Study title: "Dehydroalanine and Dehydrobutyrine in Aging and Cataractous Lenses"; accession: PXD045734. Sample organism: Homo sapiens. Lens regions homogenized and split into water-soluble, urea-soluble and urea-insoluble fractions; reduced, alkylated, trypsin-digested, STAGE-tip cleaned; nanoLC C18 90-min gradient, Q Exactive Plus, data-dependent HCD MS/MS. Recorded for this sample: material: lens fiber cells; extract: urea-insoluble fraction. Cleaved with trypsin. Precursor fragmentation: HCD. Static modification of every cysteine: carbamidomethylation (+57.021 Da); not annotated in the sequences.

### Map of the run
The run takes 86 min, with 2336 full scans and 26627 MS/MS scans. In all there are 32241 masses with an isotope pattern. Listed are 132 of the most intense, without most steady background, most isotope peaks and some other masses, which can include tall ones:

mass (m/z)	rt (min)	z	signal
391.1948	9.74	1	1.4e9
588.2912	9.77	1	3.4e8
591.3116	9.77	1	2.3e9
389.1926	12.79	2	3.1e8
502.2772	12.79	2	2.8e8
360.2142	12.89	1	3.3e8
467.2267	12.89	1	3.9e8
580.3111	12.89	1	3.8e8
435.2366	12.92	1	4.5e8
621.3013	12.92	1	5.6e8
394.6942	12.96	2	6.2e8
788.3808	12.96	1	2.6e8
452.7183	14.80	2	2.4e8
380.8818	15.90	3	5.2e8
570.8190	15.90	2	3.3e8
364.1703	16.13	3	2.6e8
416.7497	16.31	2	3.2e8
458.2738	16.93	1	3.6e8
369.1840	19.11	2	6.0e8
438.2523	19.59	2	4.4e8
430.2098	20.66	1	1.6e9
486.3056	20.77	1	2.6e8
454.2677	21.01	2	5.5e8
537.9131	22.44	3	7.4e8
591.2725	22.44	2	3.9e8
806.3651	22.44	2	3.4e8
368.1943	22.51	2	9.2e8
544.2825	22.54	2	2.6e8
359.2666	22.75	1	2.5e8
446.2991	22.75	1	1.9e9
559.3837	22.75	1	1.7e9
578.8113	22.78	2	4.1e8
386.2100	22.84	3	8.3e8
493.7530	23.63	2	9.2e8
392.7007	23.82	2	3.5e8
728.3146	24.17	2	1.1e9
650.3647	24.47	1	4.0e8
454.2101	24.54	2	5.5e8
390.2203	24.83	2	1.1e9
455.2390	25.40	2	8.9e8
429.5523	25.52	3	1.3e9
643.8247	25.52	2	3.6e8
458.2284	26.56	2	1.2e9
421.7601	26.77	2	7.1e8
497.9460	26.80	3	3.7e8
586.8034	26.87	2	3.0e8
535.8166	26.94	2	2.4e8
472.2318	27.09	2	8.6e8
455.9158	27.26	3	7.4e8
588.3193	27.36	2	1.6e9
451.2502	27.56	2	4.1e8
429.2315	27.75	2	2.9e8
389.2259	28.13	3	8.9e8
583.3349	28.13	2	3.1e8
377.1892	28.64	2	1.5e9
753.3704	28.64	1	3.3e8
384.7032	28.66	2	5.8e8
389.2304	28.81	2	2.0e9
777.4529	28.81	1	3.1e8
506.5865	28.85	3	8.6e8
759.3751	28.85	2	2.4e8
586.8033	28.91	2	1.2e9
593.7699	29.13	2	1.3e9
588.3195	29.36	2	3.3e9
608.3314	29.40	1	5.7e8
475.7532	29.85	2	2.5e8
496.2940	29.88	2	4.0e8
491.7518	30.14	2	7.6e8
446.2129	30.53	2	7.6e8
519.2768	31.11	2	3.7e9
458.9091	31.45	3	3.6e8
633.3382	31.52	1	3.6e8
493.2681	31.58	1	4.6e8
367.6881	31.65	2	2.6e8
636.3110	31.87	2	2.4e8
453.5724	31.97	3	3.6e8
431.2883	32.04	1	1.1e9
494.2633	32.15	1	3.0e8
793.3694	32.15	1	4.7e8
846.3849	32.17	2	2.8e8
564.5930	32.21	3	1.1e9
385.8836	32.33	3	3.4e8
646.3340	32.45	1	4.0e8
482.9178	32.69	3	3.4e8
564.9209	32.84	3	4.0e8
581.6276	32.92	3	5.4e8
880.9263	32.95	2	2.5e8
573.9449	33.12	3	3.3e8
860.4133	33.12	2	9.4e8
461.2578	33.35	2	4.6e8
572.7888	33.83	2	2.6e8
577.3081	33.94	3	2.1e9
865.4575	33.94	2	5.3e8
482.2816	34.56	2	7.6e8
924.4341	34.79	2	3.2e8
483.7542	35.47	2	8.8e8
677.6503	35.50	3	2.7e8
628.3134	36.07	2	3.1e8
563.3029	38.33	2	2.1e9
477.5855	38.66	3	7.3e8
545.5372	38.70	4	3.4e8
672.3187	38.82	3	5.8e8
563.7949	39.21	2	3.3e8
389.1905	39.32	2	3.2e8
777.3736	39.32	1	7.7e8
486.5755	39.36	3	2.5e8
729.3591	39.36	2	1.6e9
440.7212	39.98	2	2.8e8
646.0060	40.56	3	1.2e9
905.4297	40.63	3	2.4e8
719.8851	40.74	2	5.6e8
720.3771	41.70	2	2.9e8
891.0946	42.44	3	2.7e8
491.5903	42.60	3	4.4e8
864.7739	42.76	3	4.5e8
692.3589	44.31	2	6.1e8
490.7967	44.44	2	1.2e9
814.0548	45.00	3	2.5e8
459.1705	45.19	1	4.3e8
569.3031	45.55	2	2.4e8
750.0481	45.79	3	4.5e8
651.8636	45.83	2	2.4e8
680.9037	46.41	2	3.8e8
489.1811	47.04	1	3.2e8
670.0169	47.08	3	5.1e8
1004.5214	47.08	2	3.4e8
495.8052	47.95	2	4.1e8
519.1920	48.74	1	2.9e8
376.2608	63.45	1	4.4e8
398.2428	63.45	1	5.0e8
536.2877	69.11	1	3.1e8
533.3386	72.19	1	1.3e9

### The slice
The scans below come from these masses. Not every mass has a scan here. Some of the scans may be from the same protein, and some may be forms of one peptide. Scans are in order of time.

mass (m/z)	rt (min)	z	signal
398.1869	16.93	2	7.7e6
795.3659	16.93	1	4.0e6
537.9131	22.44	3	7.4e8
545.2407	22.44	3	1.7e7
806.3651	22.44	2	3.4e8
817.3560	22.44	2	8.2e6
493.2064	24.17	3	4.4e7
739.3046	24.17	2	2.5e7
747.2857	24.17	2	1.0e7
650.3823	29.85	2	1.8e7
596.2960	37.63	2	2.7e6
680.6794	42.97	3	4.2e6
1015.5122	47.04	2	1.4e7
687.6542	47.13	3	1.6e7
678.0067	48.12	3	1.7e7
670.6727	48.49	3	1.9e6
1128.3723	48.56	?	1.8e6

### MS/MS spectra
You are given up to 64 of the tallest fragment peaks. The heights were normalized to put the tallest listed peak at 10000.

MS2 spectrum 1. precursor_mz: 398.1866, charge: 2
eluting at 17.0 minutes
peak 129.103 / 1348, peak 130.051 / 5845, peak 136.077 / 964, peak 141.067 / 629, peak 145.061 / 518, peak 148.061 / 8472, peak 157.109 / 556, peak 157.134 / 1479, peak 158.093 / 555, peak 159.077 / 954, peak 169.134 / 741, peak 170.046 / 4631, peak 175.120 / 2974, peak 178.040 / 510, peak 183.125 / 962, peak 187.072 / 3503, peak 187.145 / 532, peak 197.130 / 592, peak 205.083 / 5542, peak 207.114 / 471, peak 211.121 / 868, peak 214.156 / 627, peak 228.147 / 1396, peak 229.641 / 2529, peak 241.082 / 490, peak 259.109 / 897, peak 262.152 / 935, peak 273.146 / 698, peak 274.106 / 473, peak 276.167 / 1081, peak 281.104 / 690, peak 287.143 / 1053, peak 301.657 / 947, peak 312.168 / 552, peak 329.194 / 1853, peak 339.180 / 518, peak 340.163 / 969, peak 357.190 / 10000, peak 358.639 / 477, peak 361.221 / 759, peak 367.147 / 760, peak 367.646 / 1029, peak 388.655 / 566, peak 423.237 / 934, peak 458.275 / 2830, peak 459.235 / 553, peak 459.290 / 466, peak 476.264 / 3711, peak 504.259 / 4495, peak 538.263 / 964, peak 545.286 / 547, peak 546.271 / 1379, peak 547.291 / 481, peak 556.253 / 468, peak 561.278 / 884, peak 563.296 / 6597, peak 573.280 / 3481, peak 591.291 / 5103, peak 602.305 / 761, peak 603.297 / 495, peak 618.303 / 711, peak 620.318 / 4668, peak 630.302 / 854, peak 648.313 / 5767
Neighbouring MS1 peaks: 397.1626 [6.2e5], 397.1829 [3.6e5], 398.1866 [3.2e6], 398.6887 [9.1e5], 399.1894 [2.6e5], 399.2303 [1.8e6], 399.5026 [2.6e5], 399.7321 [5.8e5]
Top candidate: RAEFSGE
Reliability: 0.98
Protein: Beta-crystallin B1 (CRYBB1, P53674)
Interpreted peaks: {"y1": 148.061, "y2": 205.083, "b2": 228.147, "b3": 357.190, "b4": 504.259, "b5": 591.291, "b6": 648.313, "y1-H2O": 130.051, "y2-H2O": 187.072, "y3-H2O": 274.106, "b2-NH3": 211.121, "b3-H2O": 339.180, "b3-NH3": 340.163, "b5-H2O": 573.280, "b5-H2O^2": 287.143, "b6-H2O": 630.302, "a3": 329.194, "a4": 476.264, "a5": 563.296, "a6": 620.318, "int SG": 145.061}

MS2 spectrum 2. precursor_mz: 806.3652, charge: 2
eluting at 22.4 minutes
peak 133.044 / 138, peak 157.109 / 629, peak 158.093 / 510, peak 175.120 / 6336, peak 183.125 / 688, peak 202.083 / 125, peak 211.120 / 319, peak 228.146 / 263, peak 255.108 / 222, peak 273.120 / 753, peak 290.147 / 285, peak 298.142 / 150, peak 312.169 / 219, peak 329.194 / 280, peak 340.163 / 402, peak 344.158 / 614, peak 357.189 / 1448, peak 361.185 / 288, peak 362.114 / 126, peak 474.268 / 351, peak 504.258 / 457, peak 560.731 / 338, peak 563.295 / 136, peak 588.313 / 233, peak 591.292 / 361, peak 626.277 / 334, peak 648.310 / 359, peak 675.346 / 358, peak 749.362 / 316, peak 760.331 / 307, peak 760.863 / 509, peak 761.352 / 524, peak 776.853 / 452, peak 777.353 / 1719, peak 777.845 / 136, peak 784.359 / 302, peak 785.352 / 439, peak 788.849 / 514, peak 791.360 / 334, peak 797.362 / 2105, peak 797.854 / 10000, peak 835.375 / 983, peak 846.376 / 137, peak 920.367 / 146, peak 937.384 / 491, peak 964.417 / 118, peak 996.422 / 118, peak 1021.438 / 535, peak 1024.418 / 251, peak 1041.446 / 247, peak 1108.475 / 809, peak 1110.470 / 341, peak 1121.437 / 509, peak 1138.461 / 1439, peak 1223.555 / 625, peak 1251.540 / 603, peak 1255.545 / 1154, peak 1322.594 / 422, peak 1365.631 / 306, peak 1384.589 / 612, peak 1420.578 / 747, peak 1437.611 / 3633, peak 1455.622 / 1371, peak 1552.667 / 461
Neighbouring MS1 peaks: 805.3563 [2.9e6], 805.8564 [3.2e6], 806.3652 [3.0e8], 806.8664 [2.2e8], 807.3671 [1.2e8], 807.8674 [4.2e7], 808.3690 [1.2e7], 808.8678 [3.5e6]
Relative to scan 1, the neutral mass is about 816.36 Da heavier. Shared peaks include that scan's b2, b3, b4, b5 and b6. Shifted by that mass: that scan's y1 to 964.417 (y8 here), y2 to 1021.438 (y9 here).
Top candidate: RAEFSGECSNLADR
Reliability: 0.99
Protein: Beta-crystallin B1 (CRYBB1, P53674)
Interpreted peaks: {"y1": 175.120, "y2": 290.147, "y3": 361.185, "y4": 474.268, "y5": 588.313, "y6": 675.346, "y7": 835.375, "y8": 964.417, "y9": 1021.438, "y10": 1108.475, "y11": 1255.545, "y12": 1384.589, "y13": 1455.622, "b2": 228.146, "b3": 357.189, "b4": 504.258, "b5": 591.292, "b6": 648.310, "b7": 777.353, "b8": 937.384, "b9": 1024.418, "b10": 1138.461, "b11": 1251.540, "b11^2": 626.277, "b12": 1322.594, "b13": 1437.611, "y1-H2O": 157.109, "y1-NH3": 158.093, "y2-NH3": 273.120, "y3-NH3": 344.158, "b2-NH3": 211.120, "b3-NH3": 340.163, "b7-NH3": 760.331, "b8-NH3": 920.367, "b10-NH3": 1121.437, "b10-H2O^2": 560.731, "b13-NH3": 1420.578, "a3": 329.194, "a5": 563.295, "a7": 749.362, "a9": 996.422, "a10": 1110.470, "a11": 1223.555, "prec-H2O^2": 797.362, "prec-NH3^2": 797.854, "int SN": 202.083, "int CSN": 362.114, "Imm-C(cam)": 133.044}

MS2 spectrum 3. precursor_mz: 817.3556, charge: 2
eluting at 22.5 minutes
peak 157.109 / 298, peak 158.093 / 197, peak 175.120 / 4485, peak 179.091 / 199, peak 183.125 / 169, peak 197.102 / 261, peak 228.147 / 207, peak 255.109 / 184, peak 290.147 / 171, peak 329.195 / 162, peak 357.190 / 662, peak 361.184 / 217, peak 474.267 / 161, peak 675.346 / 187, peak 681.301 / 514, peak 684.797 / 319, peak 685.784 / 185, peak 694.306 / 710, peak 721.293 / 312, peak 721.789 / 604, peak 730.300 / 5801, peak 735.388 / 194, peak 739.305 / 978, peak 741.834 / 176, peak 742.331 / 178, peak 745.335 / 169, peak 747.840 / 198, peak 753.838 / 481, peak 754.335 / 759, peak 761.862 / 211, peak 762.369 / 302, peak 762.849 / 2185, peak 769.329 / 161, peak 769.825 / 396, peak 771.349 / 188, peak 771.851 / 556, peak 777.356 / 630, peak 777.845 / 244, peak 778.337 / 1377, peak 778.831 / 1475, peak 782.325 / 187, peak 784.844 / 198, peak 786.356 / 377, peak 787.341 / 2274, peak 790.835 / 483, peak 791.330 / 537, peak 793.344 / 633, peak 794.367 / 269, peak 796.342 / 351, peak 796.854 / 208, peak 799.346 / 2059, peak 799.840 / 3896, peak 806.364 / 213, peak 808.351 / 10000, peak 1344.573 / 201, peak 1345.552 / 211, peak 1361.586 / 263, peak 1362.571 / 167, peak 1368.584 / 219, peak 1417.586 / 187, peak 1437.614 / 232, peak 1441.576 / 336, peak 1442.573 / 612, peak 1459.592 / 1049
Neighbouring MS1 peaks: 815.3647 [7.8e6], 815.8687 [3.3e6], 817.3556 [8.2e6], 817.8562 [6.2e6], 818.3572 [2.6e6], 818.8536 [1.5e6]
Relative to scan 2, this peptide measures about 21.98 Da heavier. Recurring here: scan 2's b2, b3, y1, y2, y3, y4 and y6. Moved by the same mass: scan 2's b12 to 1344.573, b13 to 1459.592.
Top candidate: RAEFSGECSNLADR + a sodium ion in place of a proton (+21.982 Da) (site open)
Reliability: 0.90
Protein: Beta-crystallin B1 (CRYBB1, P53674)
Interpreted peaks: {"y1": 175.120, "y2": 290.147, "y3": 361.184, "y4": 474.267, "y6": 675.346, "y13^2": 739.305, "b2": 228.147, "b3": 357.190, "b12": 1344.573, "b13": 1459.592, "b13^2": 730.300, "y1-H2O": 157.109, "y1-NH3": 158.093, "b13-H2O": 1441.576, "b13-NH3": 1442.573, "b13-H2O^2": 721.293, "b13-NH3^2": 721.789, "a3": 329.195, "prec-H2O^2": 808.351}

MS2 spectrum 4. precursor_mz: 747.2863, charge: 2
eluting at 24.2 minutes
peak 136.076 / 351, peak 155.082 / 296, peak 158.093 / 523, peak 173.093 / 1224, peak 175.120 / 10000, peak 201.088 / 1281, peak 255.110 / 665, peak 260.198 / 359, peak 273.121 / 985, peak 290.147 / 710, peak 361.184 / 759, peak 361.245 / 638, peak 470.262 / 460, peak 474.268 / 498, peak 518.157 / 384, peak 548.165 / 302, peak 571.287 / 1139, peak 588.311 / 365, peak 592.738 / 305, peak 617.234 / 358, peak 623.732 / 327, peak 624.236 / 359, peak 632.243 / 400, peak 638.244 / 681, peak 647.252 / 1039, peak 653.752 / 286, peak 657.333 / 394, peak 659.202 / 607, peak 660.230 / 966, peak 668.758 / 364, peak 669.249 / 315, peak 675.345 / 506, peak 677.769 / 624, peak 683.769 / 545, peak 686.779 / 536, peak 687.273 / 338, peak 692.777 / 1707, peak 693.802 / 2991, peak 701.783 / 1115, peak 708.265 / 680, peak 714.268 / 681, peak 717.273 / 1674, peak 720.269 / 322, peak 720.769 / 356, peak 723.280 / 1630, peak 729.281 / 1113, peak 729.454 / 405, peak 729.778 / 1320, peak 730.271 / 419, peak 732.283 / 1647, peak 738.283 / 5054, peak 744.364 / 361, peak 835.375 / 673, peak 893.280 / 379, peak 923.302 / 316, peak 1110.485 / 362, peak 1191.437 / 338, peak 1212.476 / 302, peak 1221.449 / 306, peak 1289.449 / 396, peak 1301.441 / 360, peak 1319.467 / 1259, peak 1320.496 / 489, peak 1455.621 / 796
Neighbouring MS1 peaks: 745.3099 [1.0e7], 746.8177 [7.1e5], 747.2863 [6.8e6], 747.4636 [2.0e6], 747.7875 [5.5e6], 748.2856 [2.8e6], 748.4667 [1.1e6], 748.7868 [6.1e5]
Top candidate: not identified

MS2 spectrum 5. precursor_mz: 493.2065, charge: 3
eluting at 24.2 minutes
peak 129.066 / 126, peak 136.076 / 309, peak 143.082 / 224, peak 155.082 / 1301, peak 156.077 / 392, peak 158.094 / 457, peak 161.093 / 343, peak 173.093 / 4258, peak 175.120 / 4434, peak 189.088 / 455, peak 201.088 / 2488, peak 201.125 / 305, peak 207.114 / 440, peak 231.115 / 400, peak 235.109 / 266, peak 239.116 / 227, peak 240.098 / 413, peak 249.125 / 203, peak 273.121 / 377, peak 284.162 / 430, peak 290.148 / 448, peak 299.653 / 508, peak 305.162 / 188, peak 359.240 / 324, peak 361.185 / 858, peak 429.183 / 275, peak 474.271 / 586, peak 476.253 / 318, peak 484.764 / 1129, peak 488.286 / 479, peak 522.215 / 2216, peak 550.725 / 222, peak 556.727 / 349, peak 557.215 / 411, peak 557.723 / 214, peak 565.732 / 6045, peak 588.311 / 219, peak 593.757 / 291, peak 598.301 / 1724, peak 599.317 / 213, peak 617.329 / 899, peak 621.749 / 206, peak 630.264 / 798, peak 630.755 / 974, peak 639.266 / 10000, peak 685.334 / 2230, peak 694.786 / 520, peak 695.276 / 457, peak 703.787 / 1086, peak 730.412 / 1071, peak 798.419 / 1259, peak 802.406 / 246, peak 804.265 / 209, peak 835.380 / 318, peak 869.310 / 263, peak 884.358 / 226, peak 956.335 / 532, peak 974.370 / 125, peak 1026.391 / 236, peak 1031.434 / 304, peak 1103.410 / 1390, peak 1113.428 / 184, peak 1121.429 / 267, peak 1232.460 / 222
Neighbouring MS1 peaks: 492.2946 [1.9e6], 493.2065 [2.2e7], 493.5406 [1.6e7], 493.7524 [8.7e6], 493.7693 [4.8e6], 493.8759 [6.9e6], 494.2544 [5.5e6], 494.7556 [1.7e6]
Relative to scan 3, the neutral mass is about 156.10 Da lighter. The peaks in common include scan 3's y1, y2, y3 and y4. Shifted by that mass: scan 3's b3 to 201.088 (b2 here).
Top candidate: AEFSGECSNLADR plus a sodium ion in place of a proton (+21.982 Da), site not determined
Reliability: 0.90
Protein: Beta-crystallin B1 (CRYBB1, P53674)
Interpreted peaks: {"y1": 175.120, "y2": 290.148, "y3": 361.185, "y4": 474.271, "y5": 588.311, "y7": 835.380, "y9^2": 522.215, "y10^2": 565.732, "y11^2": 639.266, "y12^2": 703.787, "b2": 201.088, "y1-NH3": 158.094, "y2-NH3": 273.121, "y9-NH3": 1026.391, "y10-NH3": 1113.428, "y10-H2O^2": 556.727, "y10-NH3^2": 557.215, "y11-H2O^2": 630.264, "y11-NH3^2": 630.755, "y12-H2O^2": 694.786, "y12-NH3^2": 695.276, "a2": 173.093, "int FS-CO": 207.114, "int FS": 235.109}

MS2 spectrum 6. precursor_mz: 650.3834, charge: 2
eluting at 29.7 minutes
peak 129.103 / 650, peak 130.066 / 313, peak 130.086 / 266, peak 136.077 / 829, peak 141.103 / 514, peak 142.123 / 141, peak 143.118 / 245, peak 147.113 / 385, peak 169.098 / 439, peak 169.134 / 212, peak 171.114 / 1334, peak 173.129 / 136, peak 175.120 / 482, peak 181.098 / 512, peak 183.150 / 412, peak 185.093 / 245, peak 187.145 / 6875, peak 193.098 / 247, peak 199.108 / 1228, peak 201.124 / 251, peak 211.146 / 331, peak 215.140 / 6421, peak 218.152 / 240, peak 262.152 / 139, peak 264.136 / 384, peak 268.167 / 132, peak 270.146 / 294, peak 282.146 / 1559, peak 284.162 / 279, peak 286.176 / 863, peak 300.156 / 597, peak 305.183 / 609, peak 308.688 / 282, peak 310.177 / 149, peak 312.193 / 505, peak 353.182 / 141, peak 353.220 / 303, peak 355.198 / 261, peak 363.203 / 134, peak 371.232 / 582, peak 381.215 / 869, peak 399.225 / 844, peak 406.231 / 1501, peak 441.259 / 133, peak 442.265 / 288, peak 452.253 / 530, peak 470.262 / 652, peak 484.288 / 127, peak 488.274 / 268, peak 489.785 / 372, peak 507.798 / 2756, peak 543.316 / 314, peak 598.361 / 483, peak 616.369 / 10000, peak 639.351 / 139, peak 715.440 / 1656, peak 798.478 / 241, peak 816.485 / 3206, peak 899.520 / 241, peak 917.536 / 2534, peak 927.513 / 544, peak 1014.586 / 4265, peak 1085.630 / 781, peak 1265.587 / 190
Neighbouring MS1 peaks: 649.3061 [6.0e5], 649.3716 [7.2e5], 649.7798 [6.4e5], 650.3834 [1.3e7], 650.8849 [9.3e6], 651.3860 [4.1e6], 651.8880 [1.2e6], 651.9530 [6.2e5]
Top candidate: TLAPTTVPITSAK
Reliability: 0.99
Protein: Beta-crystallin B1 (CRYBB1, P53674)
Interpreted peaks: {"y1": 147.113, "y2": 218.152, "y3": 305.183, "y4": 406.231, "y6": 616.369, "y6^2": 308.688, "y7": 715.440, "y8": 816.485, "y9": 917.536, "y10": 1014.586, "y10^2": 507.798, "y11": 1085.630, "y11^2": 543.316, "b2": 215.140, "b3": 286.176, "y1-H2O": 129.103, "y1-NH3": 130.086, "y2-NH3": 201.124, "y6-H2O": 598.361, "y8-H2O": 798.478, "y9-H2O": 899.520, "b3-H2O": 268.167, "a2": 187.145, "int AP-CO": 141.103, "int AP": 169.098, "int PT-CO": 171.114, "int PT-H2O": 181.098, "int PI-CO": 183.150, "int PT": 199.108, "int PI": 211.146, "int APT": 270.146, "int PTT-H2O": 282.146, "int PTT": 300.156, "int PIT": 312.193, "int PTTV": 399.225, "int PITSA": 470.262}

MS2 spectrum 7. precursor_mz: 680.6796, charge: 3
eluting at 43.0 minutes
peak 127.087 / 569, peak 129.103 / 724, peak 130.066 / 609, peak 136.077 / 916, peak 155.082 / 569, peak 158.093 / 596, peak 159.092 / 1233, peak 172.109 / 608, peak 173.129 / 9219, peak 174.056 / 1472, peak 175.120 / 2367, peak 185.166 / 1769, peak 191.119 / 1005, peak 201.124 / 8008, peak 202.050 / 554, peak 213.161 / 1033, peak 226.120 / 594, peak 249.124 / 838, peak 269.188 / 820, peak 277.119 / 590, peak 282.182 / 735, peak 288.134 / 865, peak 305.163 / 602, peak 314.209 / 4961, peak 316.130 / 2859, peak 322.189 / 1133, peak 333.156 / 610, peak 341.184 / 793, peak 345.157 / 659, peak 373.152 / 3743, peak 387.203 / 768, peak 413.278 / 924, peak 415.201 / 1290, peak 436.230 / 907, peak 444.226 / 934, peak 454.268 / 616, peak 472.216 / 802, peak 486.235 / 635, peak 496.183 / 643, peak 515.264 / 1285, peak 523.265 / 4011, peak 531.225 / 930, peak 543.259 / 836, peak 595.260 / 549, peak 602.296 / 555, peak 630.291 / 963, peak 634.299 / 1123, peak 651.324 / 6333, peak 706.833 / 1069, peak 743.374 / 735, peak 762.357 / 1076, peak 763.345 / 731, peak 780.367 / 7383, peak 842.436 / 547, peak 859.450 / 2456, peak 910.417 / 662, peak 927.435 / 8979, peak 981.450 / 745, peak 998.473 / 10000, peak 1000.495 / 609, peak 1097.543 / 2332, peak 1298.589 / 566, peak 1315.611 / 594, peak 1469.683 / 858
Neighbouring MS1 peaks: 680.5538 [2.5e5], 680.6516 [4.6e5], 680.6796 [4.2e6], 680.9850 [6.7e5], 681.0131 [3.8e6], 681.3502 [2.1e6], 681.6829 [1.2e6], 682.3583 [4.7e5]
Top candidate: SIIVSAGPW[Dioxidation]VAFEQSNFR
Reliability: 0.90
Protein: Beta-crystallin B1 (CRYBB1, P53674)
Interpreted peaks: {"y1": 175.120, "y2": 322.189, "y3": 436.230, "y4": 523.265, "y5": 651.324, "y6": 780.367, "y7": 927.435, "y8": 998.473, "y9": 1097.543, "y10": 1315.611, "y11^2": 706.833, "y12": 1469.683, "b2": 201.124, "b3": 314.209, "b4": 413.278, "y1-NH3": 158.093, "y2-NH3": 305.163, "y5-NH3": 634.299, "y6-H2O": 762.357, "y6-NH3": 763.345, "y7-NH3": 910.417, "y8-NH3": 981.450, "y10-NH3": 1298.589, "a2": 173.129, "int GP-CO": 127.087, "int GP": 155.082, "int IV-CO": 185.166, "int IV": 213.161, "int AGP": 226.120, "int FE-CO": 249.124, "int FE": 277.119, "int PW[Dioxidation]-CO": 288.134, "int PW[Dioxidation]": 316.130, "int GPW[Dioxidation]": 373.152, "int PW[Dioxidation]V": 415.201, "int PW[Dioxidation]VA": 486.235, "Imm-W": 159.092}

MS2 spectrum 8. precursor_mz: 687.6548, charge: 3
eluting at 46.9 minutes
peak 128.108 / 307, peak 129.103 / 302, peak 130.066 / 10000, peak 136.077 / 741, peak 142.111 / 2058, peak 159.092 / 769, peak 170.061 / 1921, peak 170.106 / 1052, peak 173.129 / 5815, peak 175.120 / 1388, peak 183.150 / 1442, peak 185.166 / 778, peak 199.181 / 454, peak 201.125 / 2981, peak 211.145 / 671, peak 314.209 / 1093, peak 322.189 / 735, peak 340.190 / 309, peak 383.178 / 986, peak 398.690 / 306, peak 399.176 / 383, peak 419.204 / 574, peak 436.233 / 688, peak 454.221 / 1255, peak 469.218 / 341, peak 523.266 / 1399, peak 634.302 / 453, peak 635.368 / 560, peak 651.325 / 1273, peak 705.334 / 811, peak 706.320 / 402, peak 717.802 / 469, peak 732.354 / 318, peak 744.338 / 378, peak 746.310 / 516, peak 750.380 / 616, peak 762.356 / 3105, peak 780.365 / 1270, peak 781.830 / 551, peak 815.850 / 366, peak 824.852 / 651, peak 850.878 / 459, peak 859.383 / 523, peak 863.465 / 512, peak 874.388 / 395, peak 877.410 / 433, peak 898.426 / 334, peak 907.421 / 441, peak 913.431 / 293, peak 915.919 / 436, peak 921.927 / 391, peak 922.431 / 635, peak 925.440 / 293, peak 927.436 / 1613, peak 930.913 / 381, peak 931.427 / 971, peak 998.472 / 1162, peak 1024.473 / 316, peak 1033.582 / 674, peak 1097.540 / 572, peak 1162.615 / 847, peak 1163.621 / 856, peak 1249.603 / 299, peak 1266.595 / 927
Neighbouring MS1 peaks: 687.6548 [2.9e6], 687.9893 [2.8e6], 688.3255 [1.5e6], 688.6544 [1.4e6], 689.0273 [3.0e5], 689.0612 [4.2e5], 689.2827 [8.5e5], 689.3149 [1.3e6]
Top candidate: not identified

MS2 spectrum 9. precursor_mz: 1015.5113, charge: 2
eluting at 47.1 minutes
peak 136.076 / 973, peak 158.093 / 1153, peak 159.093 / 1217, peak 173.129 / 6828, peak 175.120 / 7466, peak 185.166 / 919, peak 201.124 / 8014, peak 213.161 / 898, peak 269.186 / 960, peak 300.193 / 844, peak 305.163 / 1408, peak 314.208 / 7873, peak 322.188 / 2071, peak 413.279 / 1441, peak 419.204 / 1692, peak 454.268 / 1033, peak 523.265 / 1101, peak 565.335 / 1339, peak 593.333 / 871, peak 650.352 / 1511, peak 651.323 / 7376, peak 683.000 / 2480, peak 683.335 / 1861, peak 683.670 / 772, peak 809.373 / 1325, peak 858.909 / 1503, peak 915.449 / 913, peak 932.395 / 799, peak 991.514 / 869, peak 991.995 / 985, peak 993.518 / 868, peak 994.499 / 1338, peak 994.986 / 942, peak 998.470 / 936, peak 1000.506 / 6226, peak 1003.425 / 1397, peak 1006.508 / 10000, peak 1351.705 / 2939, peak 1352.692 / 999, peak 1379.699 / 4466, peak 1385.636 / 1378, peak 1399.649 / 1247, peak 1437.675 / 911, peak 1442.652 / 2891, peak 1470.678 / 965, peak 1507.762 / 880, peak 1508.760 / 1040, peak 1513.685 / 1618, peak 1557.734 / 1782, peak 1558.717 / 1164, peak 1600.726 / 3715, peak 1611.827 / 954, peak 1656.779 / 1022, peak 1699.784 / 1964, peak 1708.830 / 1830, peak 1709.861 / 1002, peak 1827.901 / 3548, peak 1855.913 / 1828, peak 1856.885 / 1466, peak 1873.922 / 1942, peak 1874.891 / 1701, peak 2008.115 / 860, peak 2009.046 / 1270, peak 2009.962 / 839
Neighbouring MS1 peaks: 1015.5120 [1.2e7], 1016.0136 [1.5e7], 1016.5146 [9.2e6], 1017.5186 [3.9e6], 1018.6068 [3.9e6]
Top candidate: unknown

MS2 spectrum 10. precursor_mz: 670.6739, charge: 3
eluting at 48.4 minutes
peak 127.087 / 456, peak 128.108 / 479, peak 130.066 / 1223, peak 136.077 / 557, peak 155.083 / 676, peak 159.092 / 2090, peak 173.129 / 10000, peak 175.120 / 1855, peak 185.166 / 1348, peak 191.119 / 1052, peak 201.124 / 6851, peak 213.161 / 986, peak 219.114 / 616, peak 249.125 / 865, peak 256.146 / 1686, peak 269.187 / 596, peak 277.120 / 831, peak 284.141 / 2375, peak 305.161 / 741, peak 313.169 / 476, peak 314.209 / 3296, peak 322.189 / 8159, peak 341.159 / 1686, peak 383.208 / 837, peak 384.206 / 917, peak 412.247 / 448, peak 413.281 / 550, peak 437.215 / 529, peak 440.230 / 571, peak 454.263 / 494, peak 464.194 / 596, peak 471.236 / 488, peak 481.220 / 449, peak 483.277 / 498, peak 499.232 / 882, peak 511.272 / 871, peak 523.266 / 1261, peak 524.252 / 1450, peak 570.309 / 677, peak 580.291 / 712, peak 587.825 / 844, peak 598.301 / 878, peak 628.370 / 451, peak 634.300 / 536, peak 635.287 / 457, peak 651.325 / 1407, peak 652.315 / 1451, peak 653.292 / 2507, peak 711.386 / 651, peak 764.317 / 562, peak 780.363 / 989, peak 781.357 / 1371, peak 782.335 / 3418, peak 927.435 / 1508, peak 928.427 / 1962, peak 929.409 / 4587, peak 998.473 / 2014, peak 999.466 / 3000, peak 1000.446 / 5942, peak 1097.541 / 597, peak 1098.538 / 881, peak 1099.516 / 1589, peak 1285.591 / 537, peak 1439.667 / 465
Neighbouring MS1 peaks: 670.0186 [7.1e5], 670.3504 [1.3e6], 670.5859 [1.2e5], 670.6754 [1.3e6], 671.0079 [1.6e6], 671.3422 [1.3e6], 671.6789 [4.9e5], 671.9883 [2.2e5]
Compared with scan 7, this peptide measures about 30.02 Da lighter. The peaks in common include that scan's b2, b3, b4, y1 and y2. Shifted by that mass: that scan's y10 to 1285.591, y12 to 1439.667.
Top candidate: SIIVSAGPWVAFEQ[Deamidated]SN[Deamidated]FR
Reliability: 0.90
Protein: Beta-crystallin B1 (CRYBB1, P53674)
Interpreted peaks: {"y1": 175.120, "y2": 322.189, "y3": 437.215, "y3^2": 219.114, "y4": 524.252, "y5": 653.292, "y6": 782.335, "y7": 929.409, "y8": 1000.446, "y9": 1099.516, "y10": 1285.591, "y12": 1439.667, "b2": 201.124, "b3": 314.209, "b4": 413.281, "b7": 628.370, "y2-NH3": 305.161, "y5-H2O": 635.287, "y10-H2O^2": 634.300, "a2": 173.129, "int GP-CO": 127.087, "int GP": 155.083, "int IV-CO": 185.166, "int IV": 213.161, "int FE-CO": 249.125, "int PW-CO": 256.146, "int FE": 277.120, "int PW": 284.141, "int PWV": 383.208, "int GPWV": 440.230, "Imm-W": 159.092}

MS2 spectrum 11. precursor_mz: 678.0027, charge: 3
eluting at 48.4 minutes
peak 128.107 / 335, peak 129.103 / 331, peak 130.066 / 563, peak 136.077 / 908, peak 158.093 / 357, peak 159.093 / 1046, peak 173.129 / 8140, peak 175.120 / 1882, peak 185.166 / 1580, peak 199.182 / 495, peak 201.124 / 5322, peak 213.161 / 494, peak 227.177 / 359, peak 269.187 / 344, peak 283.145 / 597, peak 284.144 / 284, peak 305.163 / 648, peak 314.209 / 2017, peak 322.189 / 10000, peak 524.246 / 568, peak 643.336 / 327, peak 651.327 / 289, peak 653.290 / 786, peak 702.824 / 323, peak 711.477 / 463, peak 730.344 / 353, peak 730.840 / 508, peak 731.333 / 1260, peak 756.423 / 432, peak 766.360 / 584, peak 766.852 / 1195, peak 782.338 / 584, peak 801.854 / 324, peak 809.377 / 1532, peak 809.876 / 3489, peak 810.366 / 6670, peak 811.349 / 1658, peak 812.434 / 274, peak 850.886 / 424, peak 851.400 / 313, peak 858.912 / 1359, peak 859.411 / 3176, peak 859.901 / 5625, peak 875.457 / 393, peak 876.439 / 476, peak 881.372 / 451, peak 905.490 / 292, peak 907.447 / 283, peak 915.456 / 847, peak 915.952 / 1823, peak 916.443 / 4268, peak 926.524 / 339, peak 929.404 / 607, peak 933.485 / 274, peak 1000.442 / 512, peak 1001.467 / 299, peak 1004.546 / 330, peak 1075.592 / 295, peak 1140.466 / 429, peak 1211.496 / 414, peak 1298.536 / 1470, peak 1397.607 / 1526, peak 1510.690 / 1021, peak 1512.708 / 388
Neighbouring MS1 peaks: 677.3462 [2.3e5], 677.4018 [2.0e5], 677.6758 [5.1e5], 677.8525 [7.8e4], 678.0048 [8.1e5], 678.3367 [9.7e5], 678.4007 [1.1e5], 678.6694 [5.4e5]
Compared with scan 7, this peptide measures about 8.03 Da lighter. Recurring here: that scan's b2, b3, y1, y2 and y5. Moved by the same mass, divided by the ion's charge: that scan's y11^2 to 702.824.
Top candidate: SIIVSAGPWVAFEQSNFR + an aluminium ion in place of three protons (+23.958 Da) (site open)
Reliability: 0.90
Protein: Beta-crystallin B1 (CRYBB1, P53674)
Interpreted peaks: {"y1": 175.120, "y2": 322.189, "y5": 651.327, "y11^2": 702.824, "y12^2": 731.333, "y13^2": 766.852, "y14^2": 810.366, "y15^2": 859.901, "y16^2": 916.443, "b2": 201.124, "b3": 314.209, "y1-NH3": 158.093, "y2-NH3": 305.163, "y14-NH3^2": 801.854, "y16-H2O^2": 907.447, "a2": 173.129, "int IV-CO": 185.166, "int II-CO": 199.182, "int IV": 213.161, "int II": 227.177, "int PW": 284.144, "Imm-W": 159.093}

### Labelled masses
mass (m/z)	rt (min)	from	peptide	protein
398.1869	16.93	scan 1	RAEFSGE	CRYBB1
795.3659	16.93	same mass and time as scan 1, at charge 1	RAEFSGE	CRYBB1
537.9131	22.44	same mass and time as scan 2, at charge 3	RAEFSGECSNLADR	CRYBB1
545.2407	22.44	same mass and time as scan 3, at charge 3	RAEFSGECSNLADR with a sodium ion in place of a proton (+21.982 Da); the site is not settled	CRYBB1
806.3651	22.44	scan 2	RAEFSGECSNLADR	CRYBB1
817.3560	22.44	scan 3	RAEFSGECSNLADR, carrying a sodium ion in place of a proton (+21.982 Da) at an undetermined site	CRYBB1
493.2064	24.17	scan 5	AEFSGECSNLADR with a sodium ion in place of a proton (+21.982 Da) (unlocalised)	CRYBB1
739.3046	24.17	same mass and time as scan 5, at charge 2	AEFSGECSNLADR, carrying a sodium ion in place of a proton (+21.982 Da) at an undetermined site	CRYBB1
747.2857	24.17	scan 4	unknown	-
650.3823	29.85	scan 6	TLAPTTVPITSAK	CRYBB1
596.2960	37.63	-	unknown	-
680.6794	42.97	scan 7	SIIVSAGPW[Dioxidation]VAFEQSNFR	CRYBB1
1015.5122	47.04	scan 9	unknown	-
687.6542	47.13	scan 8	unknown	-
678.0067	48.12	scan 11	SIIVSAGPWVAFEQSNFR + an aluminium ion in place of three protons (+23.958 Da) (site open)	CRYBB1
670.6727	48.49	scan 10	SIIVSAGPWVAFEQ[Deamidated]SN[Deamidated]FR	CRYBB1
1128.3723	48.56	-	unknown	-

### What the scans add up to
- Scans 1, 2, 3, 5, 6, 7, 10 and 11: 5 peptides of Beta-crystallin B1 (CRYBB1, P53674). These scans cover residues 38-50, 73-86 and 93-110 of its 252 residues.